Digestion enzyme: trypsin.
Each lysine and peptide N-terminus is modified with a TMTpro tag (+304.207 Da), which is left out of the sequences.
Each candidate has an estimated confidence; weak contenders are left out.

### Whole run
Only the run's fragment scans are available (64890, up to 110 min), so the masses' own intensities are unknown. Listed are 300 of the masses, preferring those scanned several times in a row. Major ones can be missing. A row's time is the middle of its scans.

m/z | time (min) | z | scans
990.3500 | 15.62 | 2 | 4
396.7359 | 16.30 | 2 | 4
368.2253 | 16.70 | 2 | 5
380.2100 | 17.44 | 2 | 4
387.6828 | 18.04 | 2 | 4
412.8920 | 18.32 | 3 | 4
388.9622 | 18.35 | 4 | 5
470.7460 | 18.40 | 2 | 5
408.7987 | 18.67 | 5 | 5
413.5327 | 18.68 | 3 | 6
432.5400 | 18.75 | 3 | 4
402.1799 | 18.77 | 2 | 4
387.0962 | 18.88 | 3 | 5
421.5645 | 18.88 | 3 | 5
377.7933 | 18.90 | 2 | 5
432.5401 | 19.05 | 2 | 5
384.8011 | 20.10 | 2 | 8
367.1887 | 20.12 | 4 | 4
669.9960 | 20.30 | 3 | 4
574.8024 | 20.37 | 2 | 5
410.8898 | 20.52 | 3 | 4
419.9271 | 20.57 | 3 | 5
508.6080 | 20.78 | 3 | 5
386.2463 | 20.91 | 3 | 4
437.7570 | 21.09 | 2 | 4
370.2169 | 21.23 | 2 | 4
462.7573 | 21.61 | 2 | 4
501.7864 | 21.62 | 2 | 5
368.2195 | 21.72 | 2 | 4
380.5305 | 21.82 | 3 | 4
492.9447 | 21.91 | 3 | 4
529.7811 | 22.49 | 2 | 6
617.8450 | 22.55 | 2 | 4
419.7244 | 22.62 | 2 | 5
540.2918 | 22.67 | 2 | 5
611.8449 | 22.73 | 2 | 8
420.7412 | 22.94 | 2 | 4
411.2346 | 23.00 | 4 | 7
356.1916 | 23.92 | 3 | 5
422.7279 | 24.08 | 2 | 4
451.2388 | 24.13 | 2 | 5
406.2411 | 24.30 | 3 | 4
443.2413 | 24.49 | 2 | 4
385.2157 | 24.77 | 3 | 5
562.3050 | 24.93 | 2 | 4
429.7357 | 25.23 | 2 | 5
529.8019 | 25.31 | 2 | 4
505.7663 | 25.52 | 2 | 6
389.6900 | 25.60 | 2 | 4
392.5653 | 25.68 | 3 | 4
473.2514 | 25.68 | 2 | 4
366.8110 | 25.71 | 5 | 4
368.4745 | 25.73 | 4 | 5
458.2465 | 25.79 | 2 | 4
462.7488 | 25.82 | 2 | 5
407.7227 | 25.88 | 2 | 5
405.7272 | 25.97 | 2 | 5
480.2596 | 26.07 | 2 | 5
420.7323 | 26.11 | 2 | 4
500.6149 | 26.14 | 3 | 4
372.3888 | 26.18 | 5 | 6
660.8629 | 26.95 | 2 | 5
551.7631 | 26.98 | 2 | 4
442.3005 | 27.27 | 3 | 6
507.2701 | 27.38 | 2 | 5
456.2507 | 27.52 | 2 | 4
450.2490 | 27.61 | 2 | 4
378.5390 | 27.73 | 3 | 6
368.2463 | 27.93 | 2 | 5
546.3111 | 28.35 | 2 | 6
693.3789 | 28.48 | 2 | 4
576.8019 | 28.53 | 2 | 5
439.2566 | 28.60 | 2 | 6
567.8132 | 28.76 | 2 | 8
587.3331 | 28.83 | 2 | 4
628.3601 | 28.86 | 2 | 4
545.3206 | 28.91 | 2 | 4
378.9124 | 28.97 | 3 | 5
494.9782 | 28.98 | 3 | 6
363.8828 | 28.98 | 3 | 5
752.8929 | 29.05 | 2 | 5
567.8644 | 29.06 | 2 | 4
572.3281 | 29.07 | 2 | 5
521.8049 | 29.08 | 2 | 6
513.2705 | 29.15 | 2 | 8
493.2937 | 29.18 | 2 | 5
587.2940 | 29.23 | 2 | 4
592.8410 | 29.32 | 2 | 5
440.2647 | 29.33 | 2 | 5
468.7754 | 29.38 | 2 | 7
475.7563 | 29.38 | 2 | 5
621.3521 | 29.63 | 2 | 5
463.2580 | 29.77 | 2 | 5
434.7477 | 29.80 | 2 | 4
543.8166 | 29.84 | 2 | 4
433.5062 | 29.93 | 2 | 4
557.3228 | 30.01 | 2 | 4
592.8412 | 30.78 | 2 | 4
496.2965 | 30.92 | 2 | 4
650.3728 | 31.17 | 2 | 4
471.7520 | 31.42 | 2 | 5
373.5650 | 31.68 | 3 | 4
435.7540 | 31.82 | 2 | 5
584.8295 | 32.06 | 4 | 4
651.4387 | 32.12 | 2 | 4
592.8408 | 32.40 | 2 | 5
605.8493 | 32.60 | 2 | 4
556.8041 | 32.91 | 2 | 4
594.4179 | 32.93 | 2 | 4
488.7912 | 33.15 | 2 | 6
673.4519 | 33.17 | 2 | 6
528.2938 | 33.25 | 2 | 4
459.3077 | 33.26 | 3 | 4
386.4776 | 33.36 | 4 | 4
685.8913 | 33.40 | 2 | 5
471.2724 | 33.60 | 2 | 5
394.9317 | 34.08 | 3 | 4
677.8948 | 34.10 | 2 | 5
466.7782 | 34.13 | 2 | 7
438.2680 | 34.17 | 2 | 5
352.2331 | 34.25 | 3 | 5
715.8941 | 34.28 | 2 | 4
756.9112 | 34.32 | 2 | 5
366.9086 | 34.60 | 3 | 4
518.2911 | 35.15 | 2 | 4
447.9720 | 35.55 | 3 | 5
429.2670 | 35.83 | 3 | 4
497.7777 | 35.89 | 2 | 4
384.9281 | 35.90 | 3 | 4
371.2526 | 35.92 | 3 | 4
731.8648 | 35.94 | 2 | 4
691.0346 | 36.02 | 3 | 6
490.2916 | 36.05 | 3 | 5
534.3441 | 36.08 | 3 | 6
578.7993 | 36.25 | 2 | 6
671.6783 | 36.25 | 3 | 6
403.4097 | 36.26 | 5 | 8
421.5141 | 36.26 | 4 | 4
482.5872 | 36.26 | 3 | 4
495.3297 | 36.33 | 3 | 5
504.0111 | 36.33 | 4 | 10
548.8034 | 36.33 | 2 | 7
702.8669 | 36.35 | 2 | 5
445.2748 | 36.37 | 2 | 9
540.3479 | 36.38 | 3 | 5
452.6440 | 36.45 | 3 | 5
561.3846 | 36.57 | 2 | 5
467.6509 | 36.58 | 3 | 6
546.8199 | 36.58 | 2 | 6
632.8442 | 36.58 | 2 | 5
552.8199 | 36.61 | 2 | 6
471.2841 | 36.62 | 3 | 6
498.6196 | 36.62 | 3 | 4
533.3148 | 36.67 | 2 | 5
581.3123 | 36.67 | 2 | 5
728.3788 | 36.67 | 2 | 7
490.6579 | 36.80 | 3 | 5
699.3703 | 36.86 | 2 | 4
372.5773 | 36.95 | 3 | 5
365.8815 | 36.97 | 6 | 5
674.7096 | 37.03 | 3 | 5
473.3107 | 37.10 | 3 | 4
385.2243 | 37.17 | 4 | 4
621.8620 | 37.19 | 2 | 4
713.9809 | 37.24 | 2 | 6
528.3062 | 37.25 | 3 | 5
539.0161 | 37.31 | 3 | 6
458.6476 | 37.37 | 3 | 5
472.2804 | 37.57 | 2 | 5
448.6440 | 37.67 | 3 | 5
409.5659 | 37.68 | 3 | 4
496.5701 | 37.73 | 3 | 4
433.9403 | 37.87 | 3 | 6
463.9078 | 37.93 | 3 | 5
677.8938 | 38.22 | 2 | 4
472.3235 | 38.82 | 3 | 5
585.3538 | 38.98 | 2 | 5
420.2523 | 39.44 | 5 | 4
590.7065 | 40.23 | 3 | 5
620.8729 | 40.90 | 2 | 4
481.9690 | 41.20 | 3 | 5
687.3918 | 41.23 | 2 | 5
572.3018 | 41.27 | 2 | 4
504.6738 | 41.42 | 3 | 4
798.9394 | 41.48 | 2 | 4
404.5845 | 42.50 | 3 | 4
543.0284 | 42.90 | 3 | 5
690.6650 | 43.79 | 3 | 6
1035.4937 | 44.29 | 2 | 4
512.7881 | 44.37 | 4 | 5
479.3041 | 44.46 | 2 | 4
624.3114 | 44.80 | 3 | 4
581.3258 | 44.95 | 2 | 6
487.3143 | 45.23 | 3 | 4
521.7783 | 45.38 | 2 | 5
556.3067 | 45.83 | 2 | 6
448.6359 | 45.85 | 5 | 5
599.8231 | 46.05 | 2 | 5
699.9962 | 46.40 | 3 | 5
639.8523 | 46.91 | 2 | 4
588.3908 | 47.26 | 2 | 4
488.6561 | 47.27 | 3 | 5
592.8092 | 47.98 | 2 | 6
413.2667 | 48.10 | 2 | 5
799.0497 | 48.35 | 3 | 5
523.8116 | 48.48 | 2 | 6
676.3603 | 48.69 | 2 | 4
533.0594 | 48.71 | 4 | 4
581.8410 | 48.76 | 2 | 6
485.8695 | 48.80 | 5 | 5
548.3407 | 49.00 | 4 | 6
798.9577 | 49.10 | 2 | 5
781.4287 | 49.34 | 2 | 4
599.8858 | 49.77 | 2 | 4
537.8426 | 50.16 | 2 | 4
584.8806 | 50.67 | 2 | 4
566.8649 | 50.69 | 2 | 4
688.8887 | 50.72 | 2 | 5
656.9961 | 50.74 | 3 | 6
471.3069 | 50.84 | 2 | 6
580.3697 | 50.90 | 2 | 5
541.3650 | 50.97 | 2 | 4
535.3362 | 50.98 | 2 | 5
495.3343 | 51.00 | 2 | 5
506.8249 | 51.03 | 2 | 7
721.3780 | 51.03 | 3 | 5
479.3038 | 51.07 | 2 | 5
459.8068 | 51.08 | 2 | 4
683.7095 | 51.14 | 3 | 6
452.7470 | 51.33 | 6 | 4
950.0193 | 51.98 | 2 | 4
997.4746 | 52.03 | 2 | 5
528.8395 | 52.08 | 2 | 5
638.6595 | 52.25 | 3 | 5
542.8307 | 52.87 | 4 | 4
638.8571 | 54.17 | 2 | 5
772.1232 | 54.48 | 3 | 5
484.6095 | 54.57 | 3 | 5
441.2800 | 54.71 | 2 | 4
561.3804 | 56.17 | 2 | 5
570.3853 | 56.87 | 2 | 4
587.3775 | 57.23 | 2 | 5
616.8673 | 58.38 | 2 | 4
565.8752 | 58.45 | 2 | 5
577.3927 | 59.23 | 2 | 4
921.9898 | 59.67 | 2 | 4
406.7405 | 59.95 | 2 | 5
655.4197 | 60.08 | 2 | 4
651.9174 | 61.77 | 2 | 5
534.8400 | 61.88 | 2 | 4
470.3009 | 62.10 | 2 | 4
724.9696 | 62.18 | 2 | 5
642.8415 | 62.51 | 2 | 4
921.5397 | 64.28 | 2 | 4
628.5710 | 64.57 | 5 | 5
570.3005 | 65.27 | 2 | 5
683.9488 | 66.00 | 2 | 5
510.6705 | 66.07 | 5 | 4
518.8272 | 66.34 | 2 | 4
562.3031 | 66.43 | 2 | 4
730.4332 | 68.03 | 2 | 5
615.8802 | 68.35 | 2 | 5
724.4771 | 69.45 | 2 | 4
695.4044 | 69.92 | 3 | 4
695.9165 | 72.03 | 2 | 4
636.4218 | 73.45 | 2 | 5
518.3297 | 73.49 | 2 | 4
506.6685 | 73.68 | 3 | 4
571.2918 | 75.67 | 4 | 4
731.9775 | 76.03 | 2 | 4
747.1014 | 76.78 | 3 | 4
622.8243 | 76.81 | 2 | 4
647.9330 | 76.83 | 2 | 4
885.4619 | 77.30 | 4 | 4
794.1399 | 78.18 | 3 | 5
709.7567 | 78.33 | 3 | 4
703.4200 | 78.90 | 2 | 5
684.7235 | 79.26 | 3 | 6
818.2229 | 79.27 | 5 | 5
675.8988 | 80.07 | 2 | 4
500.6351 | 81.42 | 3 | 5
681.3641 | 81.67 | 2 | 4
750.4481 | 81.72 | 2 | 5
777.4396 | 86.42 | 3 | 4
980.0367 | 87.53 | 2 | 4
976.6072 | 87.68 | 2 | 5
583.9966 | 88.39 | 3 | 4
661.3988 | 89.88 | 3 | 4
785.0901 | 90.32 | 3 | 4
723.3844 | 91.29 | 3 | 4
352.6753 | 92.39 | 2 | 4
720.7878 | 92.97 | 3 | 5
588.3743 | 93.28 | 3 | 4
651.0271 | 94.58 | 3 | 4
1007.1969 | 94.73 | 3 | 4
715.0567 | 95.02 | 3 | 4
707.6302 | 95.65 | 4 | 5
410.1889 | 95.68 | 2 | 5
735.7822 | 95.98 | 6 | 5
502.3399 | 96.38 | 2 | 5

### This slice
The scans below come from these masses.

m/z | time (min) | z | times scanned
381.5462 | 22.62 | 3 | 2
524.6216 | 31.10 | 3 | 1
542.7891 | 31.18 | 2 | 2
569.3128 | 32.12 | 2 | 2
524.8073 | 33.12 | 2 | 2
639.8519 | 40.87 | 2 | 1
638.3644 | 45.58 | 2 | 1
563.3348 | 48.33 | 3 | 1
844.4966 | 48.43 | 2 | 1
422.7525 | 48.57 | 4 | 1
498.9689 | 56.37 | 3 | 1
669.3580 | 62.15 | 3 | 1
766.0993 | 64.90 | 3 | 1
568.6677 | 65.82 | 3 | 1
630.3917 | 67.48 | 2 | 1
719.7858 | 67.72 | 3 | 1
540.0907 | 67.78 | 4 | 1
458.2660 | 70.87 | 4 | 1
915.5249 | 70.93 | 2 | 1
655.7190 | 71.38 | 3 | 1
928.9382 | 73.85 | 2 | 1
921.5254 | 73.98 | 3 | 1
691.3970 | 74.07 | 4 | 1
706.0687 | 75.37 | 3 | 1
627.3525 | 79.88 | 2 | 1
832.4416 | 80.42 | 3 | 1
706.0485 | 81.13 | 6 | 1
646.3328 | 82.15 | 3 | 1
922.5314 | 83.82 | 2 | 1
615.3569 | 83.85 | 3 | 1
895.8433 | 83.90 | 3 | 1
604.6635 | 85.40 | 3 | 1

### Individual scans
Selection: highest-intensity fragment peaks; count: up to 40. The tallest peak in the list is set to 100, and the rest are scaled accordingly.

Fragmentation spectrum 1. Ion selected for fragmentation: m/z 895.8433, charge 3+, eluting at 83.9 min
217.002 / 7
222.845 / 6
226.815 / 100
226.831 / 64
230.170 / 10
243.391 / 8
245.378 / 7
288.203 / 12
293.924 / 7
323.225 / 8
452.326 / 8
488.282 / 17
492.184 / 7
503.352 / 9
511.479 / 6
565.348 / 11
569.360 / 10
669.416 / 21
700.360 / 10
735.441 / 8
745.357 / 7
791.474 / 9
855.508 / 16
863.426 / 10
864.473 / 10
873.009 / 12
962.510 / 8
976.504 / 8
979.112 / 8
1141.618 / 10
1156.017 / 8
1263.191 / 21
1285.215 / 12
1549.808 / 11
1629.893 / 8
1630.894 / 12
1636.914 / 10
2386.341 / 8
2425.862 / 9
Proposed sequence: VVSKDSLMLQLYPDAELR (confidence 99%)
Annotated peaks:
ion	m/z
y2	288.20
y4	488.28
b2	503.35
b5^2	569.36
b7^2	669.42
y6	700.36
b9^2	791.47
b10^2	855.51
y7	863.43
y8	976.50
y17^2	1141.62

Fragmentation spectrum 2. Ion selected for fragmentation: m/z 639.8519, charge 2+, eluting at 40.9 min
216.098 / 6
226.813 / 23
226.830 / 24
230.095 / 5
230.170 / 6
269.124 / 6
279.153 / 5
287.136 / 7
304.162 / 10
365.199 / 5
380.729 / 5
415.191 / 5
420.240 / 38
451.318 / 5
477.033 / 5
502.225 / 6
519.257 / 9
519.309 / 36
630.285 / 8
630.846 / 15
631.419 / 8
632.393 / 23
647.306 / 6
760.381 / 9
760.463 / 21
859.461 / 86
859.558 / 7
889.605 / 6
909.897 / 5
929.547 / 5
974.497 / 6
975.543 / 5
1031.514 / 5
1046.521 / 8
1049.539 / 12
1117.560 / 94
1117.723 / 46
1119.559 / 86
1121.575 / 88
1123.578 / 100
Proposed sequence: DVLQSQER (confidence 99%)
Annotated peaks:
ion	m/z
y2-17	287.14
y2	304.16
y3-17	415.19
b1	420.24
y4-17	502.23
y4	519.26
b2	519.31
y5-17	630.29
p-18^2	630.85
b3	632.39
y5	647.31
y6	760.38
b4	760.46
y7	859.46
b6	975.54

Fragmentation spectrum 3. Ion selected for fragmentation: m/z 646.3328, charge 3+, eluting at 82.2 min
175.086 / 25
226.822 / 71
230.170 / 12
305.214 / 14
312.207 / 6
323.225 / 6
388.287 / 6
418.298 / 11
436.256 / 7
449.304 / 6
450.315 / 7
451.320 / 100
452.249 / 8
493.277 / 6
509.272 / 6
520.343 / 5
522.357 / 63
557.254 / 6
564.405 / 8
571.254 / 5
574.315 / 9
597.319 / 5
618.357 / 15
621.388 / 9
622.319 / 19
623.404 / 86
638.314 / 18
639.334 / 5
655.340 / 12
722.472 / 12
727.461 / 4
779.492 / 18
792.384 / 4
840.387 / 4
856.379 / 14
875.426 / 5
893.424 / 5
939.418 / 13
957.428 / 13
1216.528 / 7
Proposed sequence: unidentified

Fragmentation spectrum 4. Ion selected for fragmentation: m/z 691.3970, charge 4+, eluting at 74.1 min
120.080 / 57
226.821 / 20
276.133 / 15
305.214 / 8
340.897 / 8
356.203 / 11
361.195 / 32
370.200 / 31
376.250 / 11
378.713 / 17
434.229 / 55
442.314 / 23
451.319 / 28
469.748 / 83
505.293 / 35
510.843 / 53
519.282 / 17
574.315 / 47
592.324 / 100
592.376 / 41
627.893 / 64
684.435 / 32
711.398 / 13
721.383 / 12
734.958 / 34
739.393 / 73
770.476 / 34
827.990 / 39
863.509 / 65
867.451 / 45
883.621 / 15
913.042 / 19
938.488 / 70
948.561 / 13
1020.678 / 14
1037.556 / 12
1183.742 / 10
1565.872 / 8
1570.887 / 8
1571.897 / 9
Proposed sequence: AESFQAVADATLAYHKK (confidence 99%)
Annotated peaks:
ion	m/z
imm. F	120.08
FQ internal	276.13
whole tag	305.21
y3^3	340.90
b1	376.25
y2^2	442.31
y1	451.32
b2	505.29
y3^2	510.84
b3-18	574.32
b3	592.32
y4^2	592.38
y5^2	627.89
y6^2	684.44
a4	711.40
b4-18	721.38
y7^2	734.96
b4	739.39
y8^2	770.48
y9^2	827.99
y10^2	863.51
b5	867.45
y2	883.62
y11^2	913.04
b6	938.49
y12^2	948.56
y3	1020.68
b7	1037.56
y4	1183.74

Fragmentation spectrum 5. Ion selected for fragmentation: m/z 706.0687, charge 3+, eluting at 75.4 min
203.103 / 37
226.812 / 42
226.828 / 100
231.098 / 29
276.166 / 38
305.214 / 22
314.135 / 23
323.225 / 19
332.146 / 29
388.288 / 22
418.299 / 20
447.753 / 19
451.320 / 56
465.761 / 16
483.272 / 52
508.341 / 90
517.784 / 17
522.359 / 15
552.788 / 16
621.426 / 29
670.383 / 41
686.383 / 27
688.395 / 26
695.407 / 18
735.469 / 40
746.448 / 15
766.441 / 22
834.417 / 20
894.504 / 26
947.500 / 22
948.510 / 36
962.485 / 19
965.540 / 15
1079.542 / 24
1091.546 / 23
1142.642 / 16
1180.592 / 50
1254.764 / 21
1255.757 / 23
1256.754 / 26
Proposed sequence: LW(kyn)SAQASSEINLGK (confidence 90%)
Annotated peaks:
ion	m/z
whole tag	305.21
b1	418.30
y1	451.32
y2	508.34
y3	621.43
b3	695.41
y4	735.47
b4	766.44
b5	894.50
b6-17	948.51
b6	965.54

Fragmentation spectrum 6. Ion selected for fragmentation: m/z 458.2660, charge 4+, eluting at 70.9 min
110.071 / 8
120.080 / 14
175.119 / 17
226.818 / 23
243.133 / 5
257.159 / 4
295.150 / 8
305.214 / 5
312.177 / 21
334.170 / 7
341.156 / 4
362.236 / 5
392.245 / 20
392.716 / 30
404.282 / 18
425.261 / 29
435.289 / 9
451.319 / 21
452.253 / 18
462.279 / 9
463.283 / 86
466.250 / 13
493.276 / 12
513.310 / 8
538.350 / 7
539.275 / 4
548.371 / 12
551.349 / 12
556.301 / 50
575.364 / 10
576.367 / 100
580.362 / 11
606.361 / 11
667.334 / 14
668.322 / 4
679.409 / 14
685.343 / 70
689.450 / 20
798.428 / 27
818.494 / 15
Proposed sequence: AHVGDFIFTSK (confidence 90%)
Annotated peaks:
ion	m/z
imm. H	110.07
imm. F	120.08
b2^2	257.16
whole tag	305.21
b5^2	392.72
y1	451.32
b6^2	466.25
b2	513.31
y2	538.35
Likely co-fragmented peptide: SALLEMIHR [z=3] - y1 175.12, y2 312.18, y3 425.26, b2 463.28, y4 556.30, b3 576.37, y5 685.34, b4 689.45, y6 798.43, b5 818.49

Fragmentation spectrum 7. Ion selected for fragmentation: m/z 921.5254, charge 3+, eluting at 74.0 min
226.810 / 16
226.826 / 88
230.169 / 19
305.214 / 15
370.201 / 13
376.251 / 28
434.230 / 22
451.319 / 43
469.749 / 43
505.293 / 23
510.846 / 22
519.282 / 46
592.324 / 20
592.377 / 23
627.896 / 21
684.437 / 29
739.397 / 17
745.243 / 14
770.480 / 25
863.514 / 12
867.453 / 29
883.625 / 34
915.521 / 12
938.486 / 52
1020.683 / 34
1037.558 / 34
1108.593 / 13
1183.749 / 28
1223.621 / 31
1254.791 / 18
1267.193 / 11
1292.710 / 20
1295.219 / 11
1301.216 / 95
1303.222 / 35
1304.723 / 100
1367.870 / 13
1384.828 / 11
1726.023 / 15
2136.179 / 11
The same neutral mass as scan 4, at another charge and at about the same time. The peaks in common include scan 4's y3, y3^2, y4, y4^2, y5^2, y6^2, y8^2 and y10^2.
Proposed sequence: AESFQAVADATLAYHKK (confidence 99%)
Annotated peaks:
ion	m/z
whole tag	305.21
b1	376.25
y1	451.32
b2	505.29
y3^2	510.85
b3	592.32
y4^2	592.38
y5^2	627.90
y6^2	684.44
b4	739.40
y8^2	770.48
y10^2	863.51
b5	867.45
y2	883.63
p-18^3	915.52
b6	938.49
y3	1020.68
b7	1037.56
b8	1108.59
y4	1183.75
b9	1223.62
y5	1254.79
y6	1367.87
y10	1726.02

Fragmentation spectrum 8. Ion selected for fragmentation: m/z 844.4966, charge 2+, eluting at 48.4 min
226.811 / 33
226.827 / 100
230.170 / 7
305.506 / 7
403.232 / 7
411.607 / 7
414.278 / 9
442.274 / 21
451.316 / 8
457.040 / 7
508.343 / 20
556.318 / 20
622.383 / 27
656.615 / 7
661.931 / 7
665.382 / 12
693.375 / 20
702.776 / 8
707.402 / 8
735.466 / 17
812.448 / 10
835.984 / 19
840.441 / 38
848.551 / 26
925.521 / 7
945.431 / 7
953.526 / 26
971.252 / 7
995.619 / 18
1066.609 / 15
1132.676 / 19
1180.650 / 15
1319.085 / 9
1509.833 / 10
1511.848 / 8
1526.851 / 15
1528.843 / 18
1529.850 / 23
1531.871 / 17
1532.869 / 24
Proposed sequence: HNHFLLNGK (confidence 99%)
Annotated peaks:
ion	m/z
a1	414.28
b1	442.27
y1	451.32
y2	508.34
b2	556.32
y3	622.38
a3	665.38
b3	693.38
y4	735.47
a4	812.45
p-17^2	835.98
b4	840.44
y5	848.55
b5	953.53
y6	995.62
b6	1066.61
y7	1132.68
b7	1180.65

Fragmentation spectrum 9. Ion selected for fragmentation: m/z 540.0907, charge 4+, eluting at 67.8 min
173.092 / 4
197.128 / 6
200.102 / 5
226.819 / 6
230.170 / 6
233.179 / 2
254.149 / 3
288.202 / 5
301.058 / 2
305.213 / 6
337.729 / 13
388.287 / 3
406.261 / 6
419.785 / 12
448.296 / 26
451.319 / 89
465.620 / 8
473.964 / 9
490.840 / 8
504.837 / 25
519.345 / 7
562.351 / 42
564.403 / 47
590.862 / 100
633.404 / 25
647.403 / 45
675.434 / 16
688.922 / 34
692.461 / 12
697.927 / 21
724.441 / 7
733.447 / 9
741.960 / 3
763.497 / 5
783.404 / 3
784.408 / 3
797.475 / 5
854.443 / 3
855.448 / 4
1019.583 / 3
Proposed sequence: TKGIDGLTAQLK (confidence 99%)
Annotated peaks:
ion	m/z
TA internal	173.09
AQ internal	200.10
whole tag	305.21
b1	406.26
b2^2	419.79
b3^2	448.30
y1	451.32
b4^2	504.84
b5^2	562.35
y2	564.40
b6^2	590.86
b7^2	647.40
y3-17	675.43
b8-18^2	688.92
y3	692.46
b8^2	697.93
b9-18^2	724.44
b9^2	733.45
y4	763.50
b10^2	797.48

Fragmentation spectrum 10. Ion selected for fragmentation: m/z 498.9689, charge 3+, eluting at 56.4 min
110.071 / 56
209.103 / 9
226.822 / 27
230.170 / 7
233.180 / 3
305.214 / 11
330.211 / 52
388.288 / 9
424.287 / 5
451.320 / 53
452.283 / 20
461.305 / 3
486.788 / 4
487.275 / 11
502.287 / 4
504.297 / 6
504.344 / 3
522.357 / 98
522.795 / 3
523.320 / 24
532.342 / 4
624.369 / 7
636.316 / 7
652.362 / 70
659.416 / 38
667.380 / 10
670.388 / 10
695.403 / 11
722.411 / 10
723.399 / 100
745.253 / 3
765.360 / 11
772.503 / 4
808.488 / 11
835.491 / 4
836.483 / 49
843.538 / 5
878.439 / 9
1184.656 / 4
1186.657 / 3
Proposed sequence: FAEAIHAK (confidence 99%)
Annotated peaks:
ion	m/z
imm. H	110.07
HA internal	209.10
whole tag	305.21
y3^2	330.21
a1	424.29
y1	451.32
b1	452.28
b6^2	487.28
y2-18	504.34
y2	522.36
b7^2	522.80
b2	523.32
a3	624.37
b3	652.36
y3	659.42
a4	695.40
b4	723.40
y4	772.50
a5	808.49
b5	836.48
y5	843.54

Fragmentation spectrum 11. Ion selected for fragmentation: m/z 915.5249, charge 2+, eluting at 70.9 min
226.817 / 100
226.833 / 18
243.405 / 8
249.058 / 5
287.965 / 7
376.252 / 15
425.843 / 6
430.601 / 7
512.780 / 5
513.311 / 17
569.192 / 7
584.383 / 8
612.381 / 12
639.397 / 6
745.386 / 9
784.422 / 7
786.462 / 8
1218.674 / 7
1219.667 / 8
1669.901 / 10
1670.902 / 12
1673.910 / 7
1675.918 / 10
Proposed sequence: AHVGDFIFTSK (confidence 99%)
Annotated peaks:
ion	m/z
b1	376.25
b2	513.31
a3	584.38
b3	612.38
y3	639.40
b5	784.42
y4	786.46
y8	1218.67
y8+i	1219.67

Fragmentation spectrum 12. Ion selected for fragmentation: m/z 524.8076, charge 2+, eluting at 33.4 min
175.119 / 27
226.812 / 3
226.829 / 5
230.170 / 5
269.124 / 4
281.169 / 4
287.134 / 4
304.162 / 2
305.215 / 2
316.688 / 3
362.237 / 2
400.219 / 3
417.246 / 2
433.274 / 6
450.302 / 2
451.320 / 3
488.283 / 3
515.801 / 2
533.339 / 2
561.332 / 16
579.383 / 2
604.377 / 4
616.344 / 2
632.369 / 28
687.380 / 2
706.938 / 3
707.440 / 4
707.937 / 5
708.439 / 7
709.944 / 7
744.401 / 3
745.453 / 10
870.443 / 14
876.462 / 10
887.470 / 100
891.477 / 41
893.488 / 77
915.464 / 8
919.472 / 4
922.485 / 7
Proposed sequence: GAQALER (confidence 99%)
Annotated peaks:
ion	m/z
y1	175.12
y2-17	287.13
y2	304.16
whole tag	305.22
b1	362.24
y3-17	400.22
y3	417.25
b2	433.27
y4	488.28
p-18^2	515.80
a3	533.34
b3	561.33
a4	604.38
y5	616.34
b4	632.37
y6	687.38
b5	745.45

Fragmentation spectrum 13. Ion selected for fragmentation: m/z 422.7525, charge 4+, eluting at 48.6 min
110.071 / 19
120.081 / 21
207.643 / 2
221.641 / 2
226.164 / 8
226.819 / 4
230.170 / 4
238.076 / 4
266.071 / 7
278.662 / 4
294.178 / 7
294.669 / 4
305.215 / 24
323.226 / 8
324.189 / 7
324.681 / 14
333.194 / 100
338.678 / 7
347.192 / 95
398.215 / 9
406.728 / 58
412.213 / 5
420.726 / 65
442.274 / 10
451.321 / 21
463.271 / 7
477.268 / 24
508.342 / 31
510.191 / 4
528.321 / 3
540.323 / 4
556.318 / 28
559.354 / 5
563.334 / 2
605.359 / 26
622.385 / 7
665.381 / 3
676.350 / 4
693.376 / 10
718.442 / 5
The same neutral mass as scan 8, in a different charge state and at about the same time. Shared peaks include that scan's b1, b2, b3, y1, y2 and y3.
Proposed sequence: HNHFLLNGK (confidence 99%)
Annotated peaks:
ion	m/z
imm. H	110.07
imm. F	120.08
b1^2	221.64
y1^2	226.16
b2^2	278.66
whole tag	305.22
b3-17^2	338.68
b3^2	347.19
b4-17^2	412.21
b4^2	420.73
b1	442.27
y1	451.32
b5^2	477.27
y2	508.34
a2	528.32
b2	556.32
p^3	563.33
y3-17	605.36
y3	622.39
a3	665.38
b3-17	676.35
b3	693.38
y4-17	718.44

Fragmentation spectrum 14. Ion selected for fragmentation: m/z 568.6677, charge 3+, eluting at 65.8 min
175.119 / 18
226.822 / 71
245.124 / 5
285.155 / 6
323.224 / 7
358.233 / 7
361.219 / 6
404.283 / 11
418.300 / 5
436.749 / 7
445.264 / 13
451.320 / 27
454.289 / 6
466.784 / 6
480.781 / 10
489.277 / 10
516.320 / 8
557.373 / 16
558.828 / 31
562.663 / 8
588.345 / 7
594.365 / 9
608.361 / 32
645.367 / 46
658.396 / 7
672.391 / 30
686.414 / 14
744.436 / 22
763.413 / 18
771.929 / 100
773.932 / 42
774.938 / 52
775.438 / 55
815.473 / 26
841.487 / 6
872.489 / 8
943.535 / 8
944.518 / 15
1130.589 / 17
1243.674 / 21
Proposed sequence: RLWEAVGVQVSR (confidence 99%)
Annotated peaks:
ion	m/z
y1	175.12
y2-17	245.12
GVQ internal	285.16
y3	361.22
b4-17^2	436.75
b4^2	445.26
b5^2	480.78
y4	489.28
b2-17	557.37
b7^2	558.83
p-18^3	562.66
y5	588.35
b8^2	608.36
y6	645.37
b9^2	672.39
y7	744.44
y8	815.47
b4-17	872.49
b5-17	943.54
y9	944.52
y10	1130.59
y11	1243.67

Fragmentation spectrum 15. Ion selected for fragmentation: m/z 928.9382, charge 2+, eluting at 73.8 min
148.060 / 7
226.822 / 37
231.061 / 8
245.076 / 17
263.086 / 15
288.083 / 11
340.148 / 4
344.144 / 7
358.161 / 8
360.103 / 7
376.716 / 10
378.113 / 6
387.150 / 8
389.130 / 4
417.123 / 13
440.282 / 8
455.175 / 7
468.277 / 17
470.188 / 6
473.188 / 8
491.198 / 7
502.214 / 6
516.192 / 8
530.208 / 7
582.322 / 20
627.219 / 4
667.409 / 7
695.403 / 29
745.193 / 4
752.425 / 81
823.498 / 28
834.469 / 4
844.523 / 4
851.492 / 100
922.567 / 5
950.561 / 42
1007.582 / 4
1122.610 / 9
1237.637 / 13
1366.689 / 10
Proposed sequence: YNLGVVGDDELDDE (confidence 99%)
Annotated peaks:
ion	m/z
y1	148.06
DD internal	231.06
y2-18	245.08
y2	263.09
GDD internal	288.08
DEL-18 internal	340.15
LDD internal	344.14
DEL internal	358.16
y3-18	360.10
y3	378.11
VGDD internal	387.15
GDDE internal	417.12
a1	440.28
b1	468.28
y4-18	473.19
y4	491.20
b2	582.32
a3	667.41
b3	695.40
b4	752.43
a5	823.50
b5-17	834.47
b5	851.49
a6	922.57
b6	950.56
b7	1007.58
b8	1122.61
b9	1237.64
b10	1366.69

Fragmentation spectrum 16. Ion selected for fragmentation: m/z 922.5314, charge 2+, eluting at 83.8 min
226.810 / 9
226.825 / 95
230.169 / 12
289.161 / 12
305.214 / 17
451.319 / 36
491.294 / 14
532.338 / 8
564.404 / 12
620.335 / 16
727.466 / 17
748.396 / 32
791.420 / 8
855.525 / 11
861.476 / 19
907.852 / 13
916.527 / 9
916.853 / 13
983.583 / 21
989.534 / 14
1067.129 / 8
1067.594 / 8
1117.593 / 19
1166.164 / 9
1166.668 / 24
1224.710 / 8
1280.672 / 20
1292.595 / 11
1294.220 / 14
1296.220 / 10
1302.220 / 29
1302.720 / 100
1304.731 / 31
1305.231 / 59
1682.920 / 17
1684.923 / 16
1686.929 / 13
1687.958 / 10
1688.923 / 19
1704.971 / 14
Proposed sequence: WEQIQQYLK (confidence 99%)
Annotated peaks:
ion	m/z
whole tag	305.21
y1	451.32
b1	491.29
y2	564.40
b2	620.34
y3	727.47
b3	748.40
y4	855.53
b4	861.48
y5	983.58
b5	989.53
b6	1117.59

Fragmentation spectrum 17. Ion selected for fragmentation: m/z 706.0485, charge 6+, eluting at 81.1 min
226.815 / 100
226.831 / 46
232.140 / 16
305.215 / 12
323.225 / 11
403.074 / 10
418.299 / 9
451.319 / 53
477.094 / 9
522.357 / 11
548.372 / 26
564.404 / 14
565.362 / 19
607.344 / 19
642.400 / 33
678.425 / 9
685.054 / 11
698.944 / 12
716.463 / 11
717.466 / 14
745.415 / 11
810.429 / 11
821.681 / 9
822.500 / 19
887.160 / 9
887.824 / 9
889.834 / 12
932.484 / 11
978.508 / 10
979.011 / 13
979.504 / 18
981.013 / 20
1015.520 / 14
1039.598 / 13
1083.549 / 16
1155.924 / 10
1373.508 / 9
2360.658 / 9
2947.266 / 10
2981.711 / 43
Proposed sequence: unassigned

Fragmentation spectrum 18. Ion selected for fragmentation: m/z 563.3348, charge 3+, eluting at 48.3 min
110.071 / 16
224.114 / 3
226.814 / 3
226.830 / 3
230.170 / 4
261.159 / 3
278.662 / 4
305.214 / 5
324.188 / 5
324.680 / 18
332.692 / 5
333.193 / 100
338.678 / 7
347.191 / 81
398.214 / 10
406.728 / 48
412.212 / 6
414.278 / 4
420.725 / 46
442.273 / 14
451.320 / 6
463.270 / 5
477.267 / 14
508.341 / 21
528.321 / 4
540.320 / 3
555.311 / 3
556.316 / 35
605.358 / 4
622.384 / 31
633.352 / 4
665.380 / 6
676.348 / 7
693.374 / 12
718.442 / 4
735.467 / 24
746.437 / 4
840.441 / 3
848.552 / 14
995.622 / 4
The same neutral mass as scan 13, in a different charge state and at about the same time. The peaks in common include scan 13's b2^2, b3, b3^2, b4^2, b5^2, y1, y2 and y3.
Proposed sequence: HNHFLLNGK (confidence 99%)
Annotated peaks:
ion	m/z
imm. H	110.07
FL internal	261.16
b2^2	278.66
whole tag	305.21
b3-17^2	338.68
b3^2	347.19
b4-17^2	412.21
a1	414.28
b4^2	420.73
b1	442.27
y1	451.32
b5^2	477.27
y2	508.34
a2	528.32
b2	556.32
y3-17	605.36
y3	622.38
a3	665.38
b3-17	676.35
b3	693.37
y4-17	718.44
y4	735.47
b4	840.44
y5	848.55
y6	995.62

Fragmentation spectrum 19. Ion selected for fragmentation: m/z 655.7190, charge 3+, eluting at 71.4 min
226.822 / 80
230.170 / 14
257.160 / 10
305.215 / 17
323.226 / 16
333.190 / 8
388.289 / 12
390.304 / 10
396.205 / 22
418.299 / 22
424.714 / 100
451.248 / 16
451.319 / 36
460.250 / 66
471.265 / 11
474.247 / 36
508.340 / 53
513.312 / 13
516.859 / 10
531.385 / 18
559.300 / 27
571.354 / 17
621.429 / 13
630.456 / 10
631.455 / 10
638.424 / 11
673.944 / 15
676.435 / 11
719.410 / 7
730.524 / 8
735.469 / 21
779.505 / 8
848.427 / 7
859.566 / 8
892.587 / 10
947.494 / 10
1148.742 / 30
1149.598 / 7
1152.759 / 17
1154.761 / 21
Proposed sequence: AHYDGVLGINIGK (confidence 99%)
Annotated peaks:
ion	m/z
b2^2	257.16
whole tag	305.22
b4^2	396.21
b5^2	424.71
y1	451.32
b6^2	474.25
y2	508.34
b2	513.31
b8^2	559.30
y3	621.43
y4	735.47
b5	848.43
b6	947.49

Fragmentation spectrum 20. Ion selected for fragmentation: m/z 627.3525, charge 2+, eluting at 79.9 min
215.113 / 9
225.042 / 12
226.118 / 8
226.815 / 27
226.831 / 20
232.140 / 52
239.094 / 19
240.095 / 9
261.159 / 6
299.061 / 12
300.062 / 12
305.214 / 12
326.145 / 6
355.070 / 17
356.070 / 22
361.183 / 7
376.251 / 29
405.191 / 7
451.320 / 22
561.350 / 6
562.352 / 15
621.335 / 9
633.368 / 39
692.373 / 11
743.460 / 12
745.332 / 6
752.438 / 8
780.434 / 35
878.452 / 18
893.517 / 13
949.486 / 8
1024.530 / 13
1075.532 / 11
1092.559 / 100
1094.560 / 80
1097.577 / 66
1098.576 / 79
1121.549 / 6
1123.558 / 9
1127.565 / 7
Proposed sequence: AWAFLEGR (confidence 99%)
Annotated peaks:
ion	m/z
y2-17	215.11
y2	232.14
whole tag	305.21
y3	361.18
b1	376.25
WAF internal	405.19
y5	621.34
b3	633.37
y6	692.37
a4	752.44
b4	780.43
y7	878.45
b5	893.52

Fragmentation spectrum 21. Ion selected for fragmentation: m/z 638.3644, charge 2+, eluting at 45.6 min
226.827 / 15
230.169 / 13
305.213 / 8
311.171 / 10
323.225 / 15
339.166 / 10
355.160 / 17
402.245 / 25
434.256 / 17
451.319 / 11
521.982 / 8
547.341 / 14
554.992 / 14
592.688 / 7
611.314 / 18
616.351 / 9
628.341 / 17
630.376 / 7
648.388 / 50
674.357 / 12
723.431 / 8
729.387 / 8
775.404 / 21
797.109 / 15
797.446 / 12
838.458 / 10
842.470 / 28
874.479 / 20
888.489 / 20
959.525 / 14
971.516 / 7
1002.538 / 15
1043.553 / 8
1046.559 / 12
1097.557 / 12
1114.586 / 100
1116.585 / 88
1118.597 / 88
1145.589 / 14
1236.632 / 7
Proposed sequence: ELTPEQVR (confidence 99%)
Annotated peaks:
ion	m/z
whole tag	305.21
PEQ internal	355.16
y3	402.25
b1	434.26
b2	547.34
y5-17	611.31
y5	628.34
b3-18	630.38
b3	648.39
y6	729.39
y7	842.47
b5	874.48
b6	1002.54

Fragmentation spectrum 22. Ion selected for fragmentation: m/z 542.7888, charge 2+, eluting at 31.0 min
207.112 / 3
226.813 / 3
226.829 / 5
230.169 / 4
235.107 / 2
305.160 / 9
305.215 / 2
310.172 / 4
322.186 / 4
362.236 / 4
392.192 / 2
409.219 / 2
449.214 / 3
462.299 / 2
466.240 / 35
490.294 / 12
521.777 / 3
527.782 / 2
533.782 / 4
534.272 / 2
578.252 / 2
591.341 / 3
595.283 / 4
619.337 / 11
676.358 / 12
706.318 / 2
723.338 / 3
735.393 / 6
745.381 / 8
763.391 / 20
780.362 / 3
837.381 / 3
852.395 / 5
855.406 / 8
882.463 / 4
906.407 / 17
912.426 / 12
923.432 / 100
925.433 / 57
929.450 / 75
Proposed sequence: GQEGSFR (confidence 99%)
Annotated peaks:
ion	m/z
y2-17	305.16
whole tag	305.22
y2	322.19
b1	362.24
y3-17	392.19
y3	409.22
y4-17	449.21
a2	462.30
y4	466.24
b2	490.29
p-18^2	533.78
p-17^2	534.27
y5-17	578.25
a3	591.34
y5	595.28
b3	619.34
b4	676.36
y6-17	706.32
y6	723.34
a5	735.39
b5-18	745.38
b5	763.39

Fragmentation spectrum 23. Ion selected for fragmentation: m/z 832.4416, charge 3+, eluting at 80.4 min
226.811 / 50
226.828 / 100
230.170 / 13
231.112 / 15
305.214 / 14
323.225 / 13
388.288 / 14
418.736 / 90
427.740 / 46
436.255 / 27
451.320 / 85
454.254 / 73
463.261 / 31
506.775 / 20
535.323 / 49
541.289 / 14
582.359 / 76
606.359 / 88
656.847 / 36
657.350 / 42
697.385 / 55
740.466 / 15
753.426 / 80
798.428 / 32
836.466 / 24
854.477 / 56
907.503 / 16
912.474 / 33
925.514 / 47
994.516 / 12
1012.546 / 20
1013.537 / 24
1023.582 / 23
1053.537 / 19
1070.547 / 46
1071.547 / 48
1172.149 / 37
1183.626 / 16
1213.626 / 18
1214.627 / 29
Proposed sequence: MVAFTASSNVLGTNTDMK (confidence 99%)
Annotated peaks:
ion	m/z
whole tag	305.21
b1	436.26
y1	451.32
b2	535.32
y2	582.36
b3	606.36
y3	697.39
b4	753.43
y4	798.43
b5-18	836.47
b5	854.48
b6-18	907.50
y5	912.47
b6	925.51
b7	1012.55
y6	1013.54
y7	1070.55
y7+i	1071.55
y8	1183.63
b9	1213.63

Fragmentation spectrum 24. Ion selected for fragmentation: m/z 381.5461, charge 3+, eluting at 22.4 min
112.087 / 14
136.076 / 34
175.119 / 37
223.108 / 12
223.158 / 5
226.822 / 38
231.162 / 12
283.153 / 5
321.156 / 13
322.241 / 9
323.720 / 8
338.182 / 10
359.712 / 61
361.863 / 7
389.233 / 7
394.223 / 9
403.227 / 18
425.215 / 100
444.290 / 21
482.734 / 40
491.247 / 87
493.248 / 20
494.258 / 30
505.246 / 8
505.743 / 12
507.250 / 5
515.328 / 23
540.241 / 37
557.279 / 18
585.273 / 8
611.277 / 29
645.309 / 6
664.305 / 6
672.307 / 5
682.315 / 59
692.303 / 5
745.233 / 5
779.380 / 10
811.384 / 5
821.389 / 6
Proposed sequence: RAADSYR (confidence 99%)
Annotated peaks:
ion	m/z
imm. R-17	112.09
imm. Y	136.08
y1	175.12
b1^2	231.16
y2-17	321.16
y2	338.18
b4^2	359.71
b5-18^2	394.22
b5^2	403.23
y3	425.22
b2-17	515.33
y4	540.24
y5	611.28
y6-18	664.31
y6	682.32

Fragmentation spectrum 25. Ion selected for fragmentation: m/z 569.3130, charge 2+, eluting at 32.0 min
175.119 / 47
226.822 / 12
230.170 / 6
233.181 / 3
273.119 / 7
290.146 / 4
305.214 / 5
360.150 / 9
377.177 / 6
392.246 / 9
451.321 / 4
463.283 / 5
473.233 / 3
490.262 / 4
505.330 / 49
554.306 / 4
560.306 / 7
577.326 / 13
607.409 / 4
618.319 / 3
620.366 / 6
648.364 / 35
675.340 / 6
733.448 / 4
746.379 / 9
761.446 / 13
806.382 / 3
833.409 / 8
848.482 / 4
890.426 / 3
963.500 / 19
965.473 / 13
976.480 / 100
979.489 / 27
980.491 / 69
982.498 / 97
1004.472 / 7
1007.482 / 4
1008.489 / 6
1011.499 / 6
Proposed sequence: SAGGALSDR (confidence 70%); else SAGGAISDR (confidence 30%)
The sequence fits with Ile and with Leu.
Annotated peaks (top candidate):
ion	m/z
y1	175.12
y2-17	273.12
y2	290.15
whole tag	305.21
y3-17	360.15
y3	377.18
b1	392.25
b2	463.28
y4-17	473.23
y4	490.26
p-18^2	560.31
b4	577.33
y6	618.32
a5	620.37
b5	648.36
y7	675.34
a6	733.45
y8	746.38
b6	761.45
b7	848.48
b8	963.50

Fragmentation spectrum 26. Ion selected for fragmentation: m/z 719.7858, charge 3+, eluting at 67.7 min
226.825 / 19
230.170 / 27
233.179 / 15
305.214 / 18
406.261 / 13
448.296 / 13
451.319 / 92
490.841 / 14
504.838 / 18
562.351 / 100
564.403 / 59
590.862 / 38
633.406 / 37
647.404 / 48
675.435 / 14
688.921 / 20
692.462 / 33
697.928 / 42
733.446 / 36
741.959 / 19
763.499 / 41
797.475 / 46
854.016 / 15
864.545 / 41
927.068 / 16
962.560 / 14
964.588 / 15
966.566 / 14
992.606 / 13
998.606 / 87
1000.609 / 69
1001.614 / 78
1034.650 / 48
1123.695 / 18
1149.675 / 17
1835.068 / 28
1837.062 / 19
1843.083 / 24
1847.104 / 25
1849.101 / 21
The same neutral mass as scan 9, in a different charge state and at about the same time. Recurring here: scan 9's b7^2, b8^2, b9^2, b10^2, y1, y2, y3 and y4.
Proposed sequence: TKGIDGLTAQLK (confidence 99%)
Annotated peaks:
ion	m/z
whole tag	305.21
b1	406.26
b3^2	448.30
y1	451.32
b4^2	504.84
b5^2	562.35
y2	564.40
b6^2	590.86
b7^2	647.40
y3-17	675.44
b8-18^2	688.92
y3	692.46
b8^2	697.93
b9^2	733.45
y4	763.50
b10^2	797.48
b11^2	854.02
y5	864.55
y7	1034.65
b5	1123.70
y8	1149.68

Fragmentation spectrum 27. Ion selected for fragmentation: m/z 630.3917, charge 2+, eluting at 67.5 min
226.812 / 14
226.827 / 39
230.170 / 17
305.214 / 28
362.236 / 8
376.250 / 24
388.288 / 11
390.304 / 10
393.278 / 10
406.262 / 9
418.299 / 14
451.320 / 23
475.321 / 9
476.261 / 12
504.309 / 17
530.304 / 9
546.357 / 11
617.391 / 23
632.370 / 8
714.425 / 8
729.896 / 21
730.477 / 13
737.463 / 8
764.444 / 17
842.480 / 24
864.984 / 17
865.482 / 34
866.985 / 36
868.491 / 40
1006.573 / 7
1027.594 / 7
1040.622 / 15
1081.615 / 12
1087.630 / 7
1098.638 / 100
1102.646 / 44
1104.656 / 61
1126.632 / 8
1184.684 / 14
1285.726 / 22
Proposed sequence: IQAIIGNAR (confidence 90%)
Annotated peaks:
ion	m/z
whole tag	305.21
a1	390.30
b1	418.30
y5	530.30
b2	546.36
b3	617.39
y7	714.43
b4	730.48
y8	842.48

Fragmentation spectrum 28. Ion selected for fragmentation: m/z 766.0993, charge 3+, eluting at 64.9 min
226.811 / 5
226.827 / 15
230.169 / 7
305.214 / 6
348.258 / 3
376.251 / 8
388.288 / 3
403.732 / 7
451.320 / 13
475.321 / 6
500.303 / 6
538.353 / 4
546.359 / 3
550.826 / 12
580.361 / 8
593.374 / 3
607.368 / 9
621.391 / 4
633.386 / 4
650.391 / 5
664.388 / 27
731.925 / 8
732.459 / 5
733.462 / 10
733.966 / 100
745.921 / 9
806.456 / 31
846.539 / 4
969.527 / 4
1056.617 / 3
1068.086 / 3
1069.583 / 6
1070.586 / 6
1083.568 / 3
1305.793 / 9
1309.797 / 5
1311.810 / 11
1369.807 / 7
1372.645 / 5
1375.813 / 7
Proposed sequence: KMMTLNYPEEK (confidence 99%)
Annotated peaks:
ion	m/z
whole tag	305.21
y4^2	403.73
y1	451.32
b3^2	500.30
b4^2	550.83
y2	580.36
b5^2	607.37
b6^2	664.39
b7^2	745.92
y4	806.46
y5	969.53
y6	1083.57

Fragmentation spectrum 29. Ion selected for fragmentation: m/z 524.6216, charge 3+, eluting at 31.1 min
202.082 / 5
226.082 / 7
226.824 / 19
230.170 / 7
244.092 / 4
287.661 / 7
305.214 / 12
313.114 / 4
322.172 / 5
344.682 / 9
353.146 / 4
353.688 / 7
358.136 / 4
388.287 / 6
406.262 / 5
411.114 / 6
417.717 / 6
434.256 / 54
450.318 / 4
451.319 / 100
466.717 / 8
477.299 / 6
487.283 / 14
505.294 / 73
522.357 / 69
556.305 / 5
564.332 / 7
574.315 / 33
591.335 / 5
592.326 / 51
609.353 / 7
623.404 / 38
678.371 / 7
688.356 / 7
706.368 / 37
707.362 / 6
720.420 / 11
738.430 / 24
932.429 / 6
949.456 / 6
Proposed sequence: EASNQDTAK (confidence 99%)
Annotated peaks:
ion	m/z
SN internal	202.08
QD internal	244.09
whole tag	305.21
NQD internal	358.14
a1	406.26
b1	434.26
y1	451.32
a2	477.30
b2-18	487.28
b2	505.29
y2	522.36
a3	564.33
b3-18	574.32
b3	592.33
y3	623.40
a4	678.37
b4-18	688.36
b4	706.37
y4-18	720.42
y4	738.43
b6-17	932.43
b6	949.46

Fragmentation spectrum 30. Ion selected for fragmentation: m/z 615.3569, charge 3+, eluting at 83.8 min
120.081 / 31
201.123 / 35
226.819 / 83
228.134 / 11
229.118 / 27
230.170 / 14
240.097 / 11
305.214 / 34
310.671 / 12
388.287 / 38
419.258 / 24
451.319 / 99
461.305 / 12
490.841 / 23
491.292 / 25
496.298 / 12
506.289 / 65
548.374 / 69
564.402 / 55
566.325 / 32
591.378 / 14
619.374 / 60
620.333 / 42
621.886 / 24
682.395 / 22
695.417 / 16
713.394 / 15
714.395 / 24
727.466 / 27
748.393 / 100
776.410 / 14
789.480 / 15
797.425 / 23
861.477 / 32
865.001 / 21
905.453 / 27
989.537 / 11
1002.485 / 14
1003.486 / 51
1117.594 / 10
The same neutral mass as scan 16, at another charge and at about the same time. Shared peaks include scan 16's b2, b3, b4, b5, b6, y1, y2 and y3.
Proposed sequence: WEQIQQYLK (confidence 99%)
Annotated peaks:
ion	m/z
whole tag	305.21
y1	451.32
b1	491.29
y2	564.40
b2	620.33
y3	727.47
b3	748.39
b4	861.48
b5	989.54
b6	1117.59

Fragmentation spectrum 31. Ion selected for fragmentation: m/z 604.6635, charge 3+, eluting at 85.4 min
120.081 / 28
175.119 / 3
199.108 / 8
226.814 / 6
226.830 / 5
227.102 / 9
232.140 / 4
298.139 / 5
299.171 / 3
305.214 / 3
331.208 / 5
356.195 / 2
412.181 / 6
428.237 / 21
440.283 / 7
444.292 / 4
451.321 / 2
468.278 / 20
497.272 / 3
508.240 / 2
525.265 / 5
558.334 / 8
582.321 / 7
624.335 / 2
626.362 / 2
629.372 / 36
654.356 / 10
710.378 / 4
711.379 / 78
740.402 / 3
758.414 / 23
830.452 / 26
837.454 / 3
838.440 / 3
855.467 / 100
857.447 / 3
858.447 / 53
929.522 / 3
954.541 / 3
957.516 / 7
Proposed sequence: YWGFVPEANLVGR (confidence 99%)
Annotated peaks:
ion	m/z
imm. F	120.08
y1	175.12
PE-28 internal	199.11
PE internal	227.10
y2	232.14
PEA internal	298.14
ANL internal	299.17
whole tag	305.21
y3	331.21
PEAN internal	412.18
y8^2	428.24
a1	440.28
y4	444.29
b1	468.28
PEANL internal	525.27
y5	558.33
PEANLV internal	624.34
a2	626.36
y6	629.37
b2	654.36
b3	711.38
y7-18	740.40
y7	758.41
a4	830.45
y8-18	837.45
y8-17	838.44
y8	855.47
b4	858.45
a5	929.52
y9	954.54
b5	957.52

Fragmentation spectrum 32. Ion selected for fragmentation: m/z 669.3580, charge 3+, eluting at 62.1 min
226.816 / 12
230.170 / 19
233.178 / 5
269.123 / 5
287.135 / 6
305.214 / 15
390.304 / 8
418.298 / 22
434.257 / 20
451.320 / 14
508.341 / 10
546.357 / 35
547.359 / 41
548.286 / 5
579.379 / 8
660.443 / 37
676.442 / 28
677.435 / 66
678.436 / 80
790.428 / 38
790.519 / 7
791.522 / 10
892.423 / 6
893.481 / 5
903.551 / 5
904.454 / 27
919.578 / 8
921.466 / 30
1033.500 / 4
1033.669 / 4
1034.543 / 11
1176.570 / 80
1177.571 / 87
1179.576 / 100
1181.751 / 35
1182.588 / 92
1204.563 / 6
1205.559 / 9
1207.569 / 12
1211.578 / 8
Proposed sequence: ELDDDTLASYQK (confidence 90%)
Annotated peaks:
ion	m/z
whole tag	305.21
b1	434.26
y1	451.32
y2	579.38
b5	892.42

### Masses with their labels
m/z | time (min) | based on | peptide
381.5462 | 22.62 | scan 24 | RAADSYR
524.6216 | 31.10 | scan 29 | EASNQDTAK
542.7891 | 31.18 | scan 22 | GQEGSFR
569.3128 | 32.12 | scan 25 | SAGGALSDR (I or L uncertain)
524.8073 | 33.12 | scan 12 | GAQALER
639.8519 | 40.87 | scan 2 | DVLQSQER
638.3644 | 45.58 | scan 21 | ELTPEQVR
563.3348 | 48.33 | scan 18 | HNHFLLNGK
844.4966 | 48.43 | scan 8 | HNHFLLNGK
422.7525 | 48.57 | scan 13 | HNHFLLNGK
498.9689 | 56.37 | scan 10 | FAEAIHAK
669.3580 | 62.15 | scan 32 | ELDDDTLASYQK
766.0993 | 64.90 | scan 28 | KMMTLNYPEEK
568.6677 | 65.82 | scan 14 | RLWEAVGVQVSR
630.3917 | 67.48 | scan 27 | IQAIIGNAR
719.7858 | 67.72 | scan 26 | TKGIDGLTAQLK
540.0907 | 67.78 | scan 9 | TKGIDGLTAQLK
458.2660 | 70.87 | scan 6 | AHVGDFIFTSK
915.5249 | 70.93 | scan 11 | AHVGDFIFTSK
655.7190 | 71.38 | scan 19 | AHYDGVLGINIGK
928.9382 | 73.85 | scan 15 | YNLGVVGDDELDDE
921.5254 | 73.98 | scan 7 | AESFQAVADATLAYHKK
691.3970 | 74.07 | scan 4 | AESFQAVADATLAYHKK
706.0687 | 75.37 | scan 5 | LW(kyn)SAQASSEINLGK
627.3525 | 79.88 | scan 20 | AWAFLEGR
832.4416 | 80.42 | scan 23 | MVAFTASSNVLGTNTDMK
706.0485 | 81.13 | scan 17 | unassigned
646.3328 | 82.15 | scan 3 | unassigned
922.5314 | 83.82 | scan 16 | WEQIQQYLK
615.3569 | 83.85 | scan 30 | WEQIQQYLK
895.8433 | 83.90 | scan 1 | VVSKDSLMLQLYPDAELR
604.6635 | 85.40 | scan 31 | YWGFVPEANLVGR